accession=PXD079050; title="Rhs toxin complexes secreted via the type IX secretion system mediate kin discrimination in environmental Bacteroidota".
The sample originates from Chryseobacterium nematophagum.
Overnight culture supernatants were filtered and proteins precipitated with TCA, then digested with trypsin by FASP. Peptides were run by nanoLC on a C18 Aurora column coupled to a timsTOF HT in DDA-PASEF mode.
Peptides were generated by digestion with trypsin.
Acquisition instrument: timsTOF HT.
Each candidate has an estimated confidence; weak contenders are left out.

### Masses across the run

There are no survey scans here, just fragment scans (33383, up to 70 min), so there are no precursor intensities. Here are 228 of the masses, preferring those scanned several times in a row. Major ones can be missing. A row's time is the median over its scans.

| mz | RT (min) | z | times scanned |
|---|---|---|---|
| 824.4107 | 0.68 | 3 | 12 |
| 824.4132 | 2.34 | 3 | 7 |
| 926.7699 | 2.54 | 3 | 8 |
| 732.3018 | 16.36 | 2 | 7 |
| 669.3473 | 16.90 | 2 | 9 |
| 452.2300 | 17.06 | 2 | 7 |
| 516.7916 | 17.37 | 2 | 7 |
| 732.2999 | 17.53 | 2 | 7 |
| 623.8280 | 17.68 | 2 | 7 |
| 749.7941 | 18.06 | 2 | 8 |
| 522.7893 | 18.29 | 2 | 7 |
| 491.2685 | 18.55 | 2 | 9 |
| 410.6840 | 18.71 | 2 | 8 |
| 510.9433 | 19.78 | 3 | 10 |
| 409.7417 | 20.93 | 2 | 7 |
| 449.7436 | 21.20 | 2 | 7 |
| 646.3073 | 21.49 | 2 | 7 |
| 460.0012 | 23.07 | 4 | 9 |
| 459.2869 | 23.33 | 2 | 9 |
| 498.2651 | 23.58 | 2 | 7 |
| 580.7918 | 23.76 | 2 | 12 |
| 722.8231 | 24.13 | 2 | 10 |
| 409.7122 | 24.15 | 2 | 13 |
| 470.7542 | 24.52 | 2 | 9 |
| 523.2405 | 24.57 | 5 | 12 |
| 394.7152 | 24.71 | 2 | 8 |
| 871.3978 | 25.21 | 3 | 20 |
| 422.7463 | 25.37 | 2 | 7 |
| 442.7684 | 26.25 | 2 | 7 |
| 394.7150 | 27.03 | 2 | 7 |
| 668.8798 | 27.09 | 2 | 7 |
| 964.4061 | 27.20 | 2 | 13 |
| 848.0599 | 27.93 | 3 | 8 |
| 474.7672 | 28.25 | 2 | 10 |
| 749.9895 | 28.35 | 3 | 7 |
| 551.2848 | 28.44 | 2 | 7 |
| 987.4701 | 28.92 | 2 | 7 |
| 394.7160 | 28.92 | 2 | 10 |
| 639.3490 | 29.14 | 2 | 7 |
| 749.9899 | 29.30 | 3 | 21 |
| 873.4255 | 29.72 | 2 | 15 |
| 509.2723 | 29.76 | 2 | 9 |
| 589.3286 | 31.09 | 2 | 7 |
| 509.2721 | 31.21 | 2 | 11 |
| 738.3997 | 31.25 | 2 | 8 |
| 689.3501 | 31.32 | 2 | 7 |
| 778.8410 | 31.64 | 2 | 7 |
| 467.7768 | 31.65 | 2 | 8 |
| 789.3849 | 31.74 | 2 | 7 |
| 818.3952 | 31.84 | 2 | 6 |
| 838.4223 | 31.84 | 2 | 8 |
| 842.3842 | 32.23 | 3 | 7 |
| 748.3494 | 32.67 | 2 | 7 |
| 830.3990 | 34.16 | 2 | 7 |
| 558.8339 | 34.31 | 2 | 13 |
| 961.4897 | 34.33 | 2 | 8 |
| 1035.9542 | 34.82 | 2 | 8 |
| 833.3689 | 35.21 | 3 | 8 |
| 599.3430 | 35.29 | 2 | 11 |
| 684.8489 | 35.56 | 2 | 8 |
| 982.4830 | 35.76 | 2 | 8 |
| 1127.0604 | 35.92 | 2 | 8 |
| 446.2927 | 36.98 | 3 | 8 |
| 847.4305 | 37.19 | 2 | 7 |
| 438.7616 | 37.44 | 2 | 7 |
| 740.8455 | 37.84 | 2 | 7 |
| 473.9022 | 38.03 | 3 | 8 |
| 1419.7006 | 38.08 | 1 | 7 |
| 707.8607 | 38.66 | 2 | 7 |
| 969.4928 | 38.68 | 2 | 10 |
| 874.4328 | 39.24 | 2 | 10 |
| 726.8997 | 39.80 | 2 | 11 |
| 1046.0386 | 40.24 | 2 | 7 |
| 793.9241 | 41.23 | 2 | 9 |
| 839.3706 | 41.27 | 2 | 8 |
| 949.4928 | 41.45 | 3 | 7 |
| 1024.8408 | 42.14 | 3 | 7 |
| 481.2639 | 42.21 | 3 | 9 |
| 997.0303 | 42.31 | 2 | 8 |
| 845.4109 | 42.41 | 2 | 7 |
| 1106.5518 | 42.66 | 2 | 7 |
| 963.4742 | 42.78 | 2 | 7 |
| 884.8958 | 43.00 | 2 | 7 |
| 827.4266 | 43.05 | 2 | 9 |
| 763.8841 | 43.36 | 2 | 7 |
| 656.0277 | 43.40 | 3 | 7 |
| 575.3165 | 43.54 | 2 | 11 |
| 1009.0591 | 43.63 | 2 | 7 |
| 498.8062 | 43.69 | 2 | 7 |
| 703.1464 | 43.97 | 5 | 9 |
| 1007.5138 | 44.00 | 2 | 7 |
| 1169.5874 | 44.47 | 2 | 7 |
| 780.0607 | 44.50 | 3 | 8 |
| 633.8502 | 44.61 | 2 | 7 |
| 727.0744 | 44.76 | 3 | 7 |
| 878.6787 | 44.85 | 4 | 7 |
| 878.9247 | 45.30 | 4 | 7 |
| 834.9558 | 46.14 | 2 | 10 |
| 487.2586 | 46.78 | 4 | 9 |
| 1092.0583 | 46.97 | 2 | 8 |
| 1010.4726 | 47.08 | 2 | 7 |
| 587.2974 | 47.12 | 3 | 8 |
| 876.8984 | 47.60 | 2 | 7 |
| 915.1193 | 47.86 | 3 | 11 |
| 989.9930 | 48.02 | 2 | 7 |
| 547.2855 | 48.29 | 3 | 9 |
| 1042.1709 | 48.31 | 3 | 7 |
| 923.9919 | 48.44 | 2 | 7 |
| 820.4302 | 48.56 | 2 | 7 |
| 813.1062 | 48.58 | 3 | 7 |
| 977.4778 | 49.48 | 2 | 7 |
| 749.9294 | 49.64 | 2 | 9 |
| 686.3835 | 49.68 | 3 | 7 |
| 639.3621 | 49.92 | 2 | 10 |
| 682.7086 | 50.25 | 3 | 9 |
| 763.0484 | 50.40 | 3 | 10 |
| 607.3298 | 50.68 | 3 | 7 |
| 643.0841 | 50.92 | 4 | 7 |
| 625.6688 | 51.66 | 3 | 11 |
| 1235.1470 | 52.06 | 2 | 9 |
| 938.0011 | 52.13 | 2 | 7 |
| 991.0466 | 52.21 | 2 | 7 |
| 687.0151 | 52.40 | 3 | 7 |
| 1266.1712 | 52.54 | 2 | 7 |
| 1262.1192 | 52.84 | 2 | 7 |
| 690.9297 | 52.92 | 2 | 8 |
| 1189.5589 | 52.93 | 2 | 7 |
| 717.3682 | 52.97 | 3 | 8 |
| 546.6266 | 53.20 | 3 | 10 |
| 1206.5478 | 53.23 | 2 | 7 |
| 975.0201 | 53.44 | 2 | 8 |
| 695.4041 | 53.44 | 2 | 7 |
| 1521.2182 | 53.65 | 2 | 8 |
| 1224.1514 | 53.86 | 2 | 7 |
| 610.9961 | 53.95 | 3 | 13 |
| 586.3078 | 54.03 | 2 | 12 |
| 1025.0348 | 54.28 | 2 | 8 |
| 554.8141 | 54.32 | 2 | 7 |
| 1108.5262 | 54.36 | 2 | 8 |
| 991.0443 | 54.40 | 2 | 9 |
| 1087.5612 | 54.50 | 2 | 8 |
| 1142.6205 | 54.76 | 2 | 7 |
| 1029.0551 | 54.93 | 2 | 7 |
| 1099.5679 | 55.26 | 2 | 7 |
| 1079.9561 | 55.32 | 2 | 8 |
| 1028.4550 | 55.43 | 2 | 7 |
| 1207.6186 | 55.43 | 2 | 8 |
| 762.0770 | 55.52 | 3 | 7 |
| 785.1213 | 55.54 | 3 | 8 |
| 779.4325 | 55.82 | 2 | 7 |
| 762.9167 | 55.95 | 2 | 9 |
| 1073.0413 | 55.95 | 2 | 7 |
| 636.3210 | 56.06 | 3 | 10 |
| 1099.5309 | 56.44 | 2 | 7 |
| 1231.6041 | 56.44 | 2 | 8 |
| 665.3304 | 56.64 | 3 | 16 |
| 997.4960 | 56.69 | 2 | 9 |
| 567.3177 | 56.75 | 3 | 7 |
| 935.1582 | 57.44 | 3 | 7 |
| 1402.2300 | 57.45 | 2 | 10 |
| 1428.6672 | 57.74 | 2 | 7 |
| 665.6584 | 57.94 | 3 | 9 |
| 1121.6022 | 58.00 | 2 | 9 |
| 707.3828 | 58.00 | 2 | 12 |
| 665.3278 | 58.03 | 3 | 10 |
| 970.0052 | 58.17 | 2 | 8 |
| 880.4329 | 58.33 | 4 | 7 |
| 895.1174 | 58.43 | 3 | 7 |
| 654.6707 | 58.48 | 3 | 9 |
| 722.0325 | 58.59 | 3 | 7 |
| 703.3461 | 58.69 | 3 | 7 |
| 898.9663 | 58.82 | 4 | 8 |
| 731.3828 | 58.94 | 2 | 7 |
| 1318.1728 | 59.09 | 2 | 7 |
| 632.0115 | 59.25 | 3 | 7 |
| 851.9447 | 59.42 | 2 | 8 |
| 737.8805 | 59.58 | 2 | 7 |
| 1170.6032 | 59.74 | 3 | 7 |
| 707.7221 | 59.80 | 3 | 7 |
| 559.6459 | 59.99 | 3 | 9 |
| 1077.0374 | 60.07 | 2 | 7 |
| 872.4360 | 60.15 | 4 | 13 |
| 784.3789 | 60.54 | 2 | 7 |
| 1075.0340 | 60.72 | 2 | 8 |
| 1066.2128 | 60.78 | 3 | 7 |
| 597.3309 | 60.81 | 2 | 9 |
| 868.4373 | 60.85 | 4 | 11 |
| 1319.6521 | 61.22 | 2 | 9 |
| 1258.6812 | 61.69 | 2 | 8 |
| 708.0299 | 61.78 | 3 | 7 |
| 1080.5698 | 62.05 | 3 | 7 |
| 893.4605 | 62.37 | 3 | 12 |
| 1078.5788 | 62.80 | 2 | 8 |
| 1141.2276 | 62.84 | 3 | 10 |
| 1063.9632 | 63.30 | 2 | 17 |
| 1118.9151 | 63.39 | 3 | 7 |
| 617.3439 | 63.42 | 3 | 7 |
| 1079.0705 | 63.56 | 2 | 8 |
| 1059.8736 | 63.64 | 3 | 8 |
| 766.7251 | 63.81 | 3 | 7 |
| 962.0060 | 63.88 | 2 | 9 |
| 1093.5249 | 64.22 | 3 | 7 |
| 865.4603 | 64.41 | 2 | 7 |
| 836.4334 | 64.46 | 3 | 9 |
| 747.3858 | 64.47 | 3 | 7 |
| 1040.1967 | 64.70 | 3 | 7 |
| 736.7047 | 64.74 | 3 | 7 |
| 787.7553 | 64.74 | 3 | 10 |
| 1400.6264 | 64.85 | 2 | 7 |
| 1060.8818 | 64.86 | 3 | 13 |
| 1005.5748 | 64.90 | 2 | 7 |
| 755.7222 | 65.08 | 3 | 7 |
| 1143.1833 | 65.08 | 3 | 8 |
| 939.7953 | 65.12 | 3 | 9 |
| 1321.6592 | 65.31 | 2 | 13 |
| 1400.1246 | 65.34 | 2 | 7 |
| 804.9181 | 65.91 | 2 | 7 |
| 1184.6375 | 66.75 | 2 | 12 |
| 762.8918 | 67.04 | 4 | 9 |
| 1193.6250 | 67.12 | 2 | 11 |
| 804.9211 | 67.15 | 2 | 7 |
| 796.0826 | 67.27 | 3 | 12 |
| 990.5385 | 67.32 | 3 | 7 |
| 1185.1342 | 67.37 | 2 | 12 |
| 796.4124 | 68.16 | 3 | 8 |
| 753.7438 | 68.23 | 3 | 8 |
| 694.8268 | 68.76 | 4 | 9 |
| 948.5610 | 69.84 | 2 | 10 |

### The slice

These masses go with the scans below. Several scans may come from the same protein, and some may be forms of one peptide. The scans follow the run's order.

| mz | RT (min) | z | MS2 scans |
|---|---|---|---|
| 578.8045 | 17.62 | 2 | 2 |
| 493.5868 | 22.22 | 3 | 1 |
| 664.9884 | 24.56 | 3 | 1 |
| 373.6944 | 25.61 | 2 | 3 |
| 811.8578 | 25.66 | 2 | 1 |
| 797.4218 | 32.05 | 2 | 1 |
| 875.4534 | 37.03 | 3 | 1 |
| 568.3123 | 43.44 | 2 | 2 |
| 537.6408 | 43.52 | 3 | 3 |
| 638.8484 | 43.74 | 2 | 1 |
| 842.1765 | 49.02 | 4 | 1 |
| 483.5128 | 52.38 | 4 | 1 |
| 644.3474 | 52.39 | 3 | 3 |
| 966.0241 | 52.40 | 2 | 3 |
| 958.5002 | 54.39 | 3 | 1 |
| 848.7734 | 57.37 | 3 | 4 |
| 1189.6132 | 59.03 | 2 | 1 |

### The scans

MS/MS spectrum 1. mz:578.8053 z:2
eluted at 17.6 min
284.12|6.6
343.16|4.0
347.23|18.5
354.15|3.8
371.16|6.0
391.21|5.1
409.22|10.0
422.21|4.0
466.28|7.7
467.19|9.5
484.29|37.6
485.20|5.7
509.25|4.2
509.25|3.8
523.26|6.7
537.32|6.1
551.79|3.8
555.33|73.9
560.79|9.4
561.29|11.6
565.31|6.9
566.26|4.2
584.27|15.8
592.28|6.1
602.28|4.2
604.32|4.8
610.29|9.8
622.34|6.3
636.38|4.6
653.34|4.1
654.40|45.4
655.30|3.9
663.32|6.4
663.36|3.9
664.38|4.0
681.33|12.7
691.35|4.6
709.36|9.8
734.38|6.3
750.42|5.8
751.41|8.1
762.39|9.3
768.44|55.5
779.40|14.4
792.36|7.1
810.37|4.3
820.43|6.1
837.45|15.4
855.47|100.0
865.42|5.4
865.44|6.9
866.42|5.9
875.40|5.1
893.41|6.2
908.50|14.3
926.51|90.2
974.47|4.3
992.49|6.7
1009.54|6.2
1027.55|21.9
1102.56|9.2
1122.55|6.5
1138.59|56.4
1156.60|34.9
Peak labels: y(8) = 855.47, y(9) = 926.51, y(5) = 555.33, y(7) = 768.44, y(6) = 654.40, y(4) = 484.29, parent = 1156.60, y(10) = 1027.55, y(3) = 347.23, b(6)-H2O = 584.27, y(8)-H2O = 837.45, y(9)-H2O = 908.50, internal VAHT = 409.22, y(7)-NH3 = 751.41, y(4)-H2O = 466.28, b(8)-H2O = 792.36, b(10)-H2O = 992.49, b(3)-H2O = 284.12, b(9)-H2O = 893.41, y(10)-H2O = 1009.54, y(5)-H2O = 537.32, b(4)-H2O = 371.16, y(7)-H2O = 750.42, b(5)-H2O = 485.20, y(6)-H2O = 636.38, b(8) = 810.37, b(6) = 602.28, internal NVAH = 422.21, b(7)-H2O = 655.30
Interpretation: ETASNVAHTVK (99%)
Protein: YtxH domain-containing protein (D1631_10565, A0A3M7TJH8)

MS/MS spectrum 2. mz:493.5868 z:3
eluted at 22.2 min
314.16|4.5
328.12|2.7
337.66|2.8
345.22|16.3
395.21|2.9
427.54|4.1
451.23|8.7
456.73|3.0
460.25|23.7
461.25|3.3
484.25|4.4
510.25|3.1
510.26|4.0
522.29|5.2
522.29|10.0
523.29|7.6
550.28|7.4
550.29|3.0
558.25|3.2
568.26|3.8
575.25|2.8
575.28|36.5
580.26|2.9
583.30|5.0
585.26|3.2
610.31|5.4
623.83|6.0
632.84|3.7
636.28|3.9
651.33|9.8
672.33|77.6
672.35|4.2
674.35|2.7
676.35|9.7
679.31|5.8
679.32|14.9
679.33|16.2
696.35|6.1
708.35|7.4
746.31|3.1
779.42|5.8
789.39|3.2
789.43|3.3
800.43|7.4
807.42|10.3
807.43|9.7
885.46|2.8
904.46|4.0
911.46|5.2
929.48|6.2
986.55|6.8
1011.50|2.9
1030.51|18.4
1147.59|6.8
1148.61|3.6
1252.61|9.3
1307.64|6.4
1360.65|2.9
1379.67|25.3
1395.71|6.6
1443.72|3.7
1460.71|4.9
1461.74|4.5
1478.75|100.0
Peak labels: none
Interpretation: unassigned

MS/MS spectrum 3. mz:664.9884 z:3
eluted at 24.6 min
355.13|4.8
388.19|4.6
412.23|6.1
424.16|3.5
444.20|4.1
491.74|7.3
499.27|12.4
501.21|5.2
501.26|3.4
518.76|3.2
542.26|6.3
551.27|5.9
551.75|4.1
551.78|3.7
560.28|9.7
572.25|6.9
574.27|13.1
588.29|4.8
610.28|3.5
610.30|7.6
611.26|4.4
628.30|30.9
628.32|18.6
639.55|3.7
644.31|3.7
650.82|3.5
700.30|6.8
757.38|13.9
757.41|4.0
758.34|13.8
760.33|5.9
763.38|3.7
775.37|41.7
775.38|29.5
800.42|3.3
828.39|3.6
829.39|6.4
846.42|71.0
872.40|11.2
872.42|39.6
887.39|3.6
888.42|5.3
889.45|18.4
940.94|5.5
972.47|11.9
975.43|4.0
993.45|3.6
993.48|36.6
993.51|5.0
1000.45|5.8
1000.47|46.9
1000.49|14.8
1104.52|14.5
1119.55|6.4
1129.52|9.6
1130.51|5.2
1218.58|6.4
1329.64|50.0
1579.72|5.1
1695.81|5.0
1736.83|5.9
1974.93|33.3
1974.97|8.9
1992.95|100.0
Peak labels: parent = 1992.95, y(7) = 846.42, b(8) = 1000.47, y(6) = 775.37, b(7) = 872.42, y(8) = 993.48, y(5) = 628.30, y(9)-NH3 = 1104.52, b(6) = 757.38, y(6)-NH3 = 758.34, b(9) 2+ = 574.27, y(4) = 499.27, b(9)-H2O = 1129.52, y(5)-H2O = 610.30, b(8)-H2O 2+ = 491.74, b(10) = 1218.58, y(7)-NH3 = 829.39, y(3) = 412.23, b(9)-NH3 = 1130.51, y(6) 2+ = 388.19, y(7)-H2O = 828.39, y(10)-NH3 2+ = 610.28
Interpretation: ITREEQDQFAFESHQK (99%)
Protein: acetyl-CoA C-acyltransferase (D1632_10435, A0A3M7LB88)

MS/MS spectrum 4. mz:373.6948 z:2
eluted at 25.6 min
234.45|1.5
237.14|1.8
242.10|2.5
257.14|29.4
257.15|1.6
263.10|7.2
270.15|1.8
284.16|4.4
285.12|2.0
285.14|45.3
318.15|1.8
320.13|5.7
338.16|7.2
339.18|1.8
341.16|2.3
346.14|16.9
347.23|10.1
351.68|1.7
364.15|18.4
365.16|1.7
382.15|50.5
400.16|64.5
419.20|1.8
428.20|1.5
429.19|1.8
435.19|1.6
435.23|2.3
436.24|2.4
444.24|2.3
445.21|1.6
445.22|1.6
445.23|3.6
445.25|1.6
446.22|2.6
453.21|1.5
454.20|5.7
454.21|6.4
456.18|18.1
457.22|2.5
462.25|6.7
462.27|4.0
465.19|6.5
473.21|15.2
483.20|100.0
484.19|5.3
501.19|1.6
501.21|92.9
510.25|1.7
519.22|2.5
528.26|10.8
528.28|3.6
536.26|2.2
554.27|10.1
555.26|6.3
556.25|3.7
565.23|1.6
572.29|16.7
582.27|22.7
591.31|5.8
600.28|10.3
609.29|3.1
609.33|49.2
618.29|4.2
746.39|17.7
Peak labels: none
Interpretation: no peptide assigned

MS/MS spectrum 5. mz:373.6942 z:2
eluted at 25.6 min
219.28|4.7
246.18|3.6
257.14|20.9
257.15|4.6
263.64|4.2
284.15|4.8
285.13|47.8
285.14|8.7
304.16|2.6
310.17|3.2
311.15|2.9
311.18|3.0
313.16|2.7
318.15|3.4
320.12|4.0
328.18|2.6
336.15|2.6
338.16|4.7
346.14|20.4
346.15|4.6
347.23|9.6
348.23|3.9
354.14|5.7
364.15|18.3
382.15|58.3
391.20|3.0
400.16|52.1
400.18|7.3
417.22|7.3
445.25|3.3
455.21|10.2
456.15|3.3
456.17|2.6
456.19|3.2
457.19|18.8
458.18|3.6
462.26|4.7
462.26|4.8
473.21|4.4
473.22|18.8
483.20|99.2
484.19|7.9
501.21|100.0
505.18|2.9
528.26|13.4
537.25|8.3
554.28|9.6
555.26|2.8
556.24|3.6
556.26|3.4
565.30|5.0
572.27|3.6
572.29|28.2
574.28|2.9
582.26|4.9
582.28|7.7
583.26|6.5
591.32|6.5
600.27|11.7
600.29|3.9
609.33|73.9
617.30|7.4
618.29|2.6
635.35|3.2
Peak labels: none
Interpretation: not identified

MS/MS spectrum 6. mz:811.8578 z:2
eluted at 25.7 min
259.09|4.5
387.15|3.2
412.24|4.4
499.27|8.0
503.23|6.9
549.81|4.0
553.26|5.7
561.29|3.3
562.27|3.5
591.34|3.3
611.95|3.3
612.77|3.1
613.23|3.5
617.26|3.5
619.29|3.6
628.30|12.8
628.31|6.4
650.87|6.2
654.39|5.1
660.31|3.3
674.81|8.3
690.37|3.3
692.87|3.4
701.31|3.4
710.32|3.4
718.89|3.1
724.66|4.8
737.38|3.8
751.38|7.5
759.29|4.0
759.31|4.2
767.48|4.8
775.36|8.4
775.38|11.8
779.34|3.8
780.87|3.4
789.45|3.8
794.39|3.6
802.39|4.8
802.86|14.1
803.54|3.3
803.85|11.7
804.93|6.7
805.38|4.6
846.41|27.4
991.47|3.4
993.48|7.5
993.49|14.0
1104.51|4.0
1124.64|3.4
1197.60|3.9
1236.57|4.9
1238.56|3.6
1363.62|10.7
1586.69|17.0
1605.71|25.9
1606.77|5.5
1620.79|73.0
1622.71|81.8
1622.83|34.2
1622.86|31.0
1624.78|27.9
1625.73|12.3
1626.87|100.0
Against scan 3, the neutral mass is about 370.24 Da lighter. Shared peaks include that scan's y(3), y(4), y(5), y(6), y(7) and y(8).
Peak labels: parent = 1622.71, y(7) = 846.41, parent-H2O 2+ = 802.86, y(5) = 628.30, y(6) = 775.38, y(4) = 499.27, y(8) = 993.48, y(10) = 1236.57, b(2) = 259.09, y(3) = 412.24, b(6)-H2O = 759.29, y(9)-NH3 = 1104.51, b(3) = 387.15
Interpretation: EEQDQFAFESHQK (90%)
Protein: acetyl-CoA C-acyltransferase (D1632_10435, A0A3M7LB88)

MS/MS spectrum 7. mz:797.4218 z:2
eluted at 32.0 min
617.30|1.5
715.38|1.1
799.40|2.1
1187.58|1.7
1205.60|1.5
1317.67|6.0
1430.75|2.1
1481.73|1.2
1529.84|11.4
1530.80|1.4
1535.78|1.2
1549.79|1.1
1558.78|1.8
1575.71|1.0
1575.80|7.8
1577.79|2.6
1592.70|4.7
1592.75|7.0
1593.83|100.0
Peak labels: parent = 1593.83, b(11)-H2O = 1187.58, b(11) = 1205.60, b(5) = 617.30, y(13)-NH3 2+ = 715.38
Interpretation: FTRPDVM[Oxidation]AATVIEK (60%); else anything else (40%)
Protein: acetyl-CoA C-acyltransferase (D1632_10435, A0A3M7LB88), if the peptide is right

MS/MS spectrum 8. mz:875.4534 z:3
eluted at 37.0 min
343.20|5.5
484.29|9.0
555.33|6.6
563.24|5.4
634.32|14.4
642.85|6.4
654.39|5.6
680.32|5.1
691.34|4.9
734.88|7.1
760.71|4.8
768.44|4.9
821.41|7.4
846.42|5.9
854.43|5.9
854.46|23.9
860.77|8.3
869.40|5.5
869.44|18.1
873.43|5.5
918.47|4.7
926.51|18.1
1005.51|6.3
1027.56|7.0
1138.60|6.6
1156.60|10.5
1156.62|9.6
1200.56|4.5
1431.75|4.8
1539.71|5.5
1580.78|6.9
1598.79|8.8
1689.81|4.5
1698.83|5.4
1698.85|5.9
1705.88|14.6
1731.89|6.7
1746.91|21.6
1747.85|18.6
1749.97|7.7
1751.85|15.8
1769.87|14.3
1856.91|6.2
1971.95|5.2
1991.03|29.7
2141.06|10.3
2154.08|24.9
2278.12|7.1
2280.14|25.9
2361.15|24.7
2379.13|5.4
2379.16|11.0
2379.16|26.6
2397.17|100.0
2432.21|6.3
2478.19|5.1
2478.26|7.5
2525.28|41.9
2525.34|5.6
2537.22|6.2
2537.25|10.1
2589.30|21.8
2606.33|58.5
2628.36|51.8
Relative to scan 1, this peptide measures about 1467.74 Da heavier. Shared peaks include scan 1's y(4), y(5), y(6), y(7), y(9) and y(10). Shifted by that mass: that scan's b(8) to 2278.12 (b(21) here).
Peak labels: y(22) = 2397.17, y(23) = 2525.28, y(19) = 1991.03, y(20) = 2154.08, b(22)-H2O = 2361.15, parent-H2O 3+ = 869.44, y(9) = 926.51, b(16)-H2O = 1751.85, b(5) = 634.32, b(16) = 1769.87, b(22) = 2379.16, y(11) = 1156.60, b(20) = 2141.06, y(4) = 484.29, b(13) 2+ = 734.88, b(21) = 2278.12, y(10) = 1027.56, b(14)-NH3 = 1580.78, y(5) = 555.33, y(11)-H2O = 1138.60, y(12) 2+ = 642.85, b(9) = 1005.51, b(17) = 1856.91, y(6) = 654.39, b(3) = 343.20, b(15) = 1698.83, b(23) = 2478.19, y(7) = 768.44, b(6) = 691.34, y(13) = 1431.75, b(8) = 918.47
Interpretation: VKDQYGNISSTFKETASNVAHTVK (99%)
Protein: YtxH domain-containing protein (D1631_10565, A0A3M7TJH8)

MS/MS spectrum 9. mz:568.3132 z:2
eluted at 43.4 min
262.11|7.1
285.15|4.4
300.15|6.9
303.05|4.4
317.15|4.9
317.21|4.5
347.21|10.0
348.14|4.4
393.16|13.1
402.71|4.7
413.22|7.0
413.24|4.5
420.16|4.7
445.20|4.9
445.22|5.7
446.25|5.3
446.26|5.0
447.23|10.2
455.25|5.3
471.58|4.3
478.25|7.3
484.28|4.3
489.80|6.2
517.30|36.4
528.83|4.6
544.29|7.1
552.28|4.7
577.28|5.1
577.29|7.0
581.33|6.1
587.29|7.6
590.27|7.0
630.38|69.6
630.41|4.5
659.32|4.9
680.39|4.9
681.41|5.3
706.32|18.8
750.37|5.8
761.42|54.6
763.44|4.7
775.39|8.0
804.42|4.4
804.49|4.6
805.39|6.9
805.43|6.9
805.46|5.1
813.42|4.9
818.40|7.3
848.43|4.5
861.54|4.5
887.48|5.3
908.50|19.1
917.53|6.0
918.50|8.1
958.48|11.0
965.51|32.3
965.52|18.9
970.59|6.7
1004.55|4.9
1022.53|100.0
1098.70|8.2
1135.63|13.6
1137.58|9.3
Peak labels: y(10) = 1022.53, y(6) = 630.38, y(7) = 761.42, y(5) = 517.30, y(9) = 965.51, y(8) = 908.50, internal GGFM = 393.16, y(4) = 446.26, internal IAEV = 413.24
Interpretation: IGGFMIAEVAK (99%)
Protein: M42 family peptidase (D1632_09760, A0A3M7LAS8)

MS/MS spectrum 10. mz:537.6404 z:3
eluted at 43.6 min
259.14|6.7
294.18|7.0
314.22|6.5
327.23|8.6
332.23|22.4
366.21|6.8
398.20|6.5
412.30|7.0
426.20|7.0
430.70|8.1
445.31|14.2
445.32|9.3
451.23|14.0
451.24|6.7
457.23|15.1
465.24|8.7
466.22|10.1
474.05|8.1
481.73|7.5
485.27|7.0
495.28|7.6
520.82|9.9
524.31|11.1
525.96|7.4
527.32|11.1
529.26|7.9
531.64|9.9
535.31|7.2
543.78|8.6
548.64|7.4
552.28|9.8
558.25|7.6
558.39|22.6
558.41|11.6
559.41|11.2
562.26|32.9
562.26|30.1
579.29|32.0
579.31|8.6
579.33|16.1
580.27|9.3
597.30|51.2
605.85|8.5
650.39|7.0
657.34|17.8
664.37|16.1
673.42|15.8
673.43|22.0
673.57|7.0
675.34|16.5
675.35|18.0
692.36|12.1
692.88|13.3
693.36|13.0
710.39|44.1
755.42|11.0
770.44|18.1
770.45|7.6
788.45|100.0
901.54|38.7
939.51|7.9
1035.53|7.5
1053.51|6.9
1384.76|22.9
Peak labels: none
Interpretation: no peptide assigned

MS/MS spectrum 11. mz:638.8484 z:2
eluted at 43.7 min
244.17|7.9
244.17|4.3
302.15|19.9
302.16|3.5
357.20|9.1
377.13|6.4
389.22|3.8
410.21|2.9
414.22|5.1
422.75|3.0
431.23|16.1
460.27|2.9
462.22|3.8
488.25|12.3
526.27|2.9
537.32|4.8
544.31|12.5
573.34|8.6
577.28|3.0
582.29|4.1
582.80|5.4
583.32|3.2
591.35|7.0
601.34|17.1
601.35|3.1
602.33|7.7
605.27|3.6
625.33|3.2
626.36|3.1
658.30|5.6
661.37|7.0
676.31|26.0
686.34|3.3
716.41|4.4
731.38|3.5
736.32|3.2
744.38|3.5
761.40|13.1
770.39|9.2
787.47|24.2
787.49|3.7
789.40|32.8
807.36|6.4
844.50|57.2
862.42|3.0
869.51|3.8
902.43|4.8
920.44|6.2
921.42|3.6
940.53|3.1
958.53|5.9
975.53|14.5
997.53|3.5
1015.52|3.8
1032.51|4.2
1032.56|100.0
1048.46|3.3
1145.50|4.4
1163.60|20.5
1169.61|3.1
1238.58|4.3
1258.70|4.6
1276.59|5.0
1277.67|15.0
Peak labels: y(10) = 1032.56, y(8) = 844.50, y(7) = 787.47, y(11) = 1163.60, b(3) = 302.15, internal PVYA = 431.23, y(9) = 975.53, internal PVYAI = 544.31, y(2) = 244.17, y(5) = 591.35, internal MGMG = 377.13, b(9) = 920.44, b(9)-H2O = 902.43, b(10)-H2O = 1015.52, b(7) = 686.34, y(8) 2+ = 422.75
Interpretation: IMGMGPVYAIPK (99%)
Protein: acetyl-CoA C-acyltransferase (D1632_10435, A0A3M7LB88)

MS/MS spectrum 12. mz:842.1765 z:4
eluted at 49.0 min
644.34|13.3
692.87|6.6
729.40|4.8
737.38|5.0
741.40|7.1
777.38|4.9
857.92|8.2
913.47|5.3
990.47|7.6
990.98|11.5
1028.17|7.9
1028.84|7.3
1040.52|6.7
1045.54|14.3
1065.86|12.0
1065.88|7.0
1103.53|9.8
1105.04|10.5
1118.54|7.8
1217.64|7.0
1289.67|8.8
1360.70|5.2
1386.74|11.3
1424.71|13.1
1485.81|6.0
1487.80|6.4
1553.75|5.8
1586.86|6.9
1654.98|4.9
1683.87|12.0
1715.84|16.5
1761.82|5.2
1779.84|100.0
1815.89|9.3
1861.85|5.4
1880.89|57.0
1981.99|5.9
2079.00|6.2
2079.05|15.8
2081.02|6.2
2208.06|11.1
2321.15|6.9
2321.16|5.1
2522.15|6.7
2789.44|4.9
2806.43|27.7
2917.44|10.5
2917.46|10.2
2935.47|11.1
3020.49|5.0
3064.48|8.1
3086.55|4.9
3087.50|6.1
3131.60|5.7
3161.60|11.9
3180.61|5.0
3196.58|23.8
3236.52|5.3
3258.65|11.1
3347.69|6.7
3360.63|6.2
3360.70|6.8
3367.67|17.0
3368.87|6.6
Peak labels: none
Interpretation: no confident match

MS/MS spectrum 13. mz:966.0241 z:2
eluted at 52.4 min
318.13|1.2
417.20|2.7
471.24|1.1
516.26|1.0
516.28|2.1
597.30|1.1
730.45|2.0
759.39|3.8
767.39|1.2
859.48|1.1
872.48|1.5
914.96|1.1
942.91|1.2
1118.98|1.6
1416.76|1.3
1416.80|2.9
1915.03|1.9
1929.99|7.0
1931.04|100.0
Peak labels: parent = 1931.04, b(7) = 759.39, b(4) = 417.20, b(5) = 516.28, y(6) = 730.45, b(8) = 872.48, b(3) = 318.13, y(7) = 859.48
Interpretation: TTDVVKDIEAELNDLKK (90%)
Protein: YtxH domain-containing protein (D1631_10565, A0A3M7TJH8)

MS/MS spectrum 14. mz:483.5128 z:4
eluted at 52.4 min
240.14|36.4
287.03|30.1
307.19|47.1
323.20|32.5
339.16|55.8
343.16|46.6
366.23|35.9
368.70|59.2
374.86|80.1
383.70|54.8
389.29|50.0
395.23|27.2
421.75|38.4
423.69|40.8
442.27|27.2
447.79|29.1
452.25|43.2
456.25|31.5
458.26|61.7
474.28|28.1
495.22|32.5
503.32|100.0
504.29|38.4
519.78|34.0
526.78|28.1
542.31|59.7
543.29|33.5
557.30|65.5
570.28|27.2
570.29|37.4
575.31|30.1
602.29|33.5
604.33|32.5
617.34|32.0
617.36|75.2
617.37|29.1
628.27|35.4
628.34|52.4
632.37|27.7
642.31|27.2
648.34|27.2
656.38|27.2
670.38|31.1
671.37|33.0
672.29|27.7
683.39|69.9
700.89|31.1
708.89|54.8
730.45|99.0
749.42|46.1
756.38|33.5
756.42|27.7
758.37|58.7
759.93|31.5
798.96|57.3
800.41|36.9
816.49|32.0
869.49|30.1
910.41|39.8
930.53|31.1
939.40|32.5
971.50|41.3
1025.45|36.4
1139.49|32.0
Peak labels: y(4) = 503.32, y(6) = 730.45, y(5) = 617.36, y(14)-NH3 2+ = 798.96, y(13)-NH3 2+ = 749.42, y(8) = 930.53
Interpretation: TTDVVKDIEAELNDLKK (90%)
Protein: YtxH domain-containing protein (D1631_10565, A0A3M7TJH8)

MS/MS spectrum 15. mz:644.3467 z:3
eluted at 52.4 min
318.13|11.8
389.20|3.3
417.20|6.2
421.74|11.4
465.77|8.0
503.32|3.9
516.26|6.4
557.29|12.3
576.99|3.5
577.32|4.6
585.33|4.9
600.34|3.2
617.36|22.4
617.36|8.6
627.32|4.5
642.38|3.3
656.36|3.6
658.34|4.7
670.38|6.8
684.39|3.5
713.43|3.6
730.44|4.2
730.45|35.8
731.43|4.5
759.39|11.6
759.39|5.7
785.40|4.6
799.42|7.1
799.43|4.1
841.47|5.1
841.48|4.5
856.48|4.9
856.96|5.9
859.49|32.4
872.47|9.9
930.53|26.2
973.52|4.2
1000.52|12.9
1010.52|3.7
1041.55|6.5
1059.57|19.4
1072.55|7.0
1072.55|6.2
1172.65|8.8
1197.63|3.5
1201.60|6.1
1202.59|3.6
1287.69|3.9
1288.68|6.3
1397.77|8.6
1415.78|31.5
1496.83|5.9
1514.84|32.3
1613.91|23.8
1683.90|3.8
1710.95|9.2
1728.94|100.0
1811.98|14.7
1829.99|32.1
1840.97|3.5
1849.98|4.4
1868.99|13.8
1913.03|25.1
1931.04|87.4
Same neutral mass as scan 14, at another charge and at about the same time. Recurring here: scan 14's y(4), y(5), y(6) and y(8).
Peak labels: y(15) = 1728.94, parent = 1931.04, y(6) = 730.45, y(7) = 859.49, y(13) = 1514.84, y(16) = 1829.99, y(12) = 1415.78, y(8) = 930.53, y(14) = 1613.91, y(9) = 1059.57, y(16)-H2O = 1811.98, b(3) = 318.13, b(7) = 759.39, b(8) = 872.47, y(10) = 1172.65, y(12)-H2O = 1397.77, y(5) = 617.36, y(8) 2+ = 465.77, y(9)-H2O = 1041.55, b(5) = 516.26, b(10) = 1072.55, b(4) = 417.20, b(11) = 1201.60, y(13)-H2O = 1496.83, y(7)-H2O = 841.48, y(4) = 503.32, y(5)-NH3 = 600.34
Interpretation: TTDVVKDIEAELNDLKK (99%)
Protein: YtxH domain-containing protein (D1631_10565, A0A3M7TJH8)

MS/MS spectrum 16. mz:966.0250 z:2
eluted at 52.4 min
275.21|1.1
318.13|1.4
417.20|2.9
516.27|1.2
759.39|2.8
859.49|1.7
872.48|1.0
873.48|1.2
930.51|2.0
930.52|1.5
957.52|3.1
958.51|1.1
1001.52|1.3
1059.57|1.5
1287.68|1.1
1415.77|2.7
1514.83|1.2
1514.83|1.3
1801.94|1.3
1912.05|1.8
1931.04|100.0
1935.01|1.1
Same precursor as scan 13 and at about the same time. Shared peaks include scan 13's b(3), b(4), b(5), b(7), b(8) and y(7).
Peak labels: parent = 1931.04, b(4) = 417.20, b(7) = 759.39, y(12) = 1415.77, y(7) = 859.49, y(9) = 1059.57, y(8) = 930.52, b(3) = 318.13, b(9) = 1001.52, y(13) = 1514.83, b(5) = 516.27, y(11) = 1287.68, b(8) = 872.48
Interpretation: TTDVVKDIEAELNDLKK (99%)
Protein: YtxH domain-containing protein (D1631_10565, A0A3M7TJH8)

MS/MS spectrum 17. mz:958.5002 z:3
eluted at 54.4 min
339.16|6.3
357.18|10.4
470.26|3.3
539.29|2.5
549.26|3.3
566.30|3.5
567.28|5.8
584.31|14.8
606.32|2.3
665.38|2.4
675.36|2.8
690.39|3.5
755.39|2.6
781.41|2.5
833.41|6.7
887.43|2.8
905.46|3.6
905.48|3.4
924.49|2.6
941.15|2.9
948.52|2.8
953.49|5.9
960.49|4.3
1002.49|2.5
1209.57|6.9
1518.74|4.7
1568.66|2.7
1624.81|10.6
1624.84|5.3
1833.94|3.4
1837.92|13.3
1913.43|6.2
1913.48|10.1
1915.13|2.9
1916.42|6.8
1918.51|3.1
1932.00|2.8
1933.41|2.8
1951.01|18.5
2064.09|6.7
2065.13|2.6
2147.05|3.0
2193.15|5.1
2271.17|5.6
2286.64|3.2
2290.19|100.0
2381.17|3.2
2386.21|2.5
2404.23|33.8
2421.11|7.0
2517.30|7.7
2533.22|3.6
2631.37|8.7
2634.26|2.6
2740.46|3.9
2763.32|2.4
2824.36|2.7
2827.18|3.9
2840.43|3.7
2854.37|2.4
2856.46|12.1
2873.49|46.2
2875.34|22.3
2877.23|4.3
Peak labels: y(23) = 2290.19, parent = 2873.49, y(24) = 2404.23, y(20) = 1951.01, b(5) = 584.31, y(19) = 1837.92, y(17) = 1624.81, b(3) = 357.18, y(26) = 2631.37, y(25) = 2517.30, y(21) = 2064.09, y(8) = 833.41, b(3)-H2O = 339.16, b(5)-NH3 = 567.28, y(22) = 2193.15, b(5)-H2O = 566.30, b(8)-H2O = 905.48, b(4) = 470.26, y(16) 2+ = 755.39, y(24)-H2O = 2386.21, y(12) 2+ = 606.32
Interpretation: ELNLNPEILNVN[Deamidated]GGAIALGHPLGC[Carbamidomethyl]TGTK (85%); else anything else (15%)
Protein: acetyl-CoA C-acyltransferase (D1632_10435, A0A3M7LB88)

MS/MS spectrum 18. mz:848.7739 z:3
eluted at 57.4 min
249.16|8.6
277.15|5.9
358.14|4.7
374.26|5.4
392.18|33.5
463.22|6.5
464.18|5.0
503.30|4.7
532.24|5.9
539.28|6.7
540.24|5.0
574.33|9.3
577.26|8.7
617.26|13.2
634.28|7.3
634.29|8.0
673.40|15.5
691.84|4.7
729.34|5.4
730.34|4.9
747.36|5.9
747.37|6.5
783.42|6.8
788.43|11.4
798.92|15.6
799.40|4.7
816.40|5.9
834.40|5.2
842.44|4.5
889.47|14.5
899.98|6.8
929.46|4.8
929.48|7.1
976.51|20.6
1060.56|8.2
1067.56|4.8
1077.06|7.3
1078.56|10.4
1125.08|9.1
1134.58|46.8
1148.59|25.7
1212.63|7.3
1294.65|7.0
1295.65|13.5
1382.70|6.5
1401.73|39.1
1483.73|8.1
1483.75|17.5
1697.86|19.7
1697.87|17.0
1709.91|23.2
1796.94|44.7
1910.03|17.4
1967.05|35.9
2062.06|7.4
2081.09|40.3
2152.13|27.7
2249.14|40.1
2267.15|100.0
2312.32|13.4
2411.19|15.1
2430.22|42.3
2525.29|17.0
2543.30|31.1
Peak labels: none
Interpretation: no reliable match
Part of the spectrum fits: IYDANGLSLLTSFATSTDVAEAKR (3+, m/z 848.44): b(2) = 277.15, b(3) = 392.18, b(4) = 463.22, y(5) = 574.33, b(5) = 577.26, b(6) = 634.28, y(6) = 673.40, b(7) = 747.36, y(7) = 788.43, b(8) = 834.40, y(8) = 889.47, y(9) = 976.51, b(10) = 1060.56, y(11) = 1148.59, y(12) = 1295.65, y(13) = 1382.70, y(14) = 1483.73, y(16) = 1709.91, y(17) = 1796.94, y(18) = 1910.03, y(19) = 1967.05, y(20) = 2081.09, y(21) = 2152.13, y(22) = 2267.15, y(23) = 2430.22

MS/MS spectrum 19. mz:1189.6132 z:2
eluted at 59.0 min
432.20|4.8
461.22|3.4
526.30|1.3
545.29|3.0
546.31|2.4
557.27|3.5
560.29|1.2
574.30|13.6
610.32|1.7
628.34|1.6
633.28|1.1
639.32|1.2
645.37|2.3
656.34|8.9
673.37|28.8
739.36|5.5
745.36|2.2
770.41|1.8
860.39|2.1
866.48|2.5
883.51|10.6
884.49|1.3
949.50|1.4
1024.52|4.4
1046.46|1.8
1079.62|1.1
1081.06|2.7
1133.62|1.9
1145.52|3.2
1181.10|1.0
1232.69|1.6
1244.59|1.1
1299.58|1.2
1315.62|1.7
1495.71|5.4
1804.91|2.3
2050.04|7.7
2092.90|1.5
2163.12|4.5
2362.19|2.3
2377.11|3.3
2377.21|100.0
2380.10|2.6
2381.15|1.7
Peak labels: b(6) = 673.37, b(5) = 574.30, b(8) = 883.51, b(6)-NH3 = 656.34, y(12) = 1495.71, b(5)-NH3 = 557.27, b(4) = 461.22, b(8)-NH3 = 866.48, a(5) = 546.31, a(6) = 645.37, y(15) = 1804.91, b(7) = 770.41, y(10) = 1299.58, b(10) = 1079.62, y(5) = 633.28, parent-NH3 2+ = 1181.10
Interpretation: FANQIVPIPVEYNFLDENQK (90%)
Protein: acetyl-CoA C-acyltransferase (D1632_10435, A0A3M7LB88)

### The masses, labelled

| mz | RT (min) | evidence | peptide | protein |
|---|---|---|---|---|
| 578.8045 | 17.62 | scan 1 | ETASNVAHTVK | YtxH domain-containing protein (A0A3M7TJH8) |
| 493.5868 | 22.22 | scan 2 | unlabelled | - |
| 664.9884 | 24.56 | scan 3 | ITREEQDQFAFESHQK | acetyl-CoA C-acyltransferase (A0A3M7LB88) |
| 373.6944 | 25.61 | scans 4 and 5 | unlabelled | - |
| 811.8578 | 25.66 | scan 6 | EEQDQFAFESHQK | acetyl-CoA C-acyltransferase (A0A3M7LB88) |
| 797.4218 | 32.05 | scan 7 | FTRPDVM[Oxidation]AATVIEK (uncertain) | acetyl-CoA C-acyltransferase (A0A3M7LB88), if the peptide is right |
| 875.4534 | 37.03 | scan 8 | VKDQYGNISSTFKETASNVAHTVK | YtxH domain-containing protein (A0A3M7TJH8) |
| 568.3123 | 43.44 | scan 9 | IGGFMIAEVAK | M42 family peptidase (A0A3M7LAS8) |
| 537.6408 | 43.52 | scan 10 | unlabelled | - |
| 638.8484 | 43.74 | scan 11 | IMGMGPVYAIPK | acetyl-CoA C-acyltransferase (A0A3M7LB88) |
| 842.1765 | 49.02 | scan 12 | unlabelled | - |
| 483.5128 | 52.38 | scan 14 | TTDVVKDIEAELNDLKK | YtxH domain-containing protein (A0A3M7TJH8) |
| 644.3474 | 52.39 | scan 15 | TTDVVKDIEAELNDLKK | YtxH domain-containing protein (A0A3M7TJH8) |
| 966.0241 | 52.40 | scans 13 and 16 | TTDVVKDIEAELNDLKK | YtxH domain-containing protein (A0A3M7TJH8) |
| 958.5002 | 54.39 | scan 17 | ELNLNPEILNVN[Deamidated]GGAIALGHPLGC[Carbamidomethyl]TGTK | acetyl-CoA C-acyltransferase (A0A3M7LB88) |
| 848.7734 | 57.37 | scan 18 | unlabelled | - |
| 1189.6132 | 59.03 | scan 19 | FANQIVPIPVEYNFLDENQK | acetyl-CoA C-acyltransferase (A0A3M7LB88) |

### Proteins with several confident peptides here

- Scans 1, 8, 13, 14, 15 and 16: 3 peptides of YtxH domain-containing protein (D1631_10565, A0A3M7TJH8). These scans cover residues 63-86 and 100-116 of its 116 residues.
- Scans 3, 6, 11, 17 and 19: 5 peptides of acetyl-CoA C-acyltransferase (D1632_10435, A0A3M7LB88). These scans cover residues 162-177, 187-206, 288-299 and 330-357 of its 393 residues. Scan 7 may belong here too.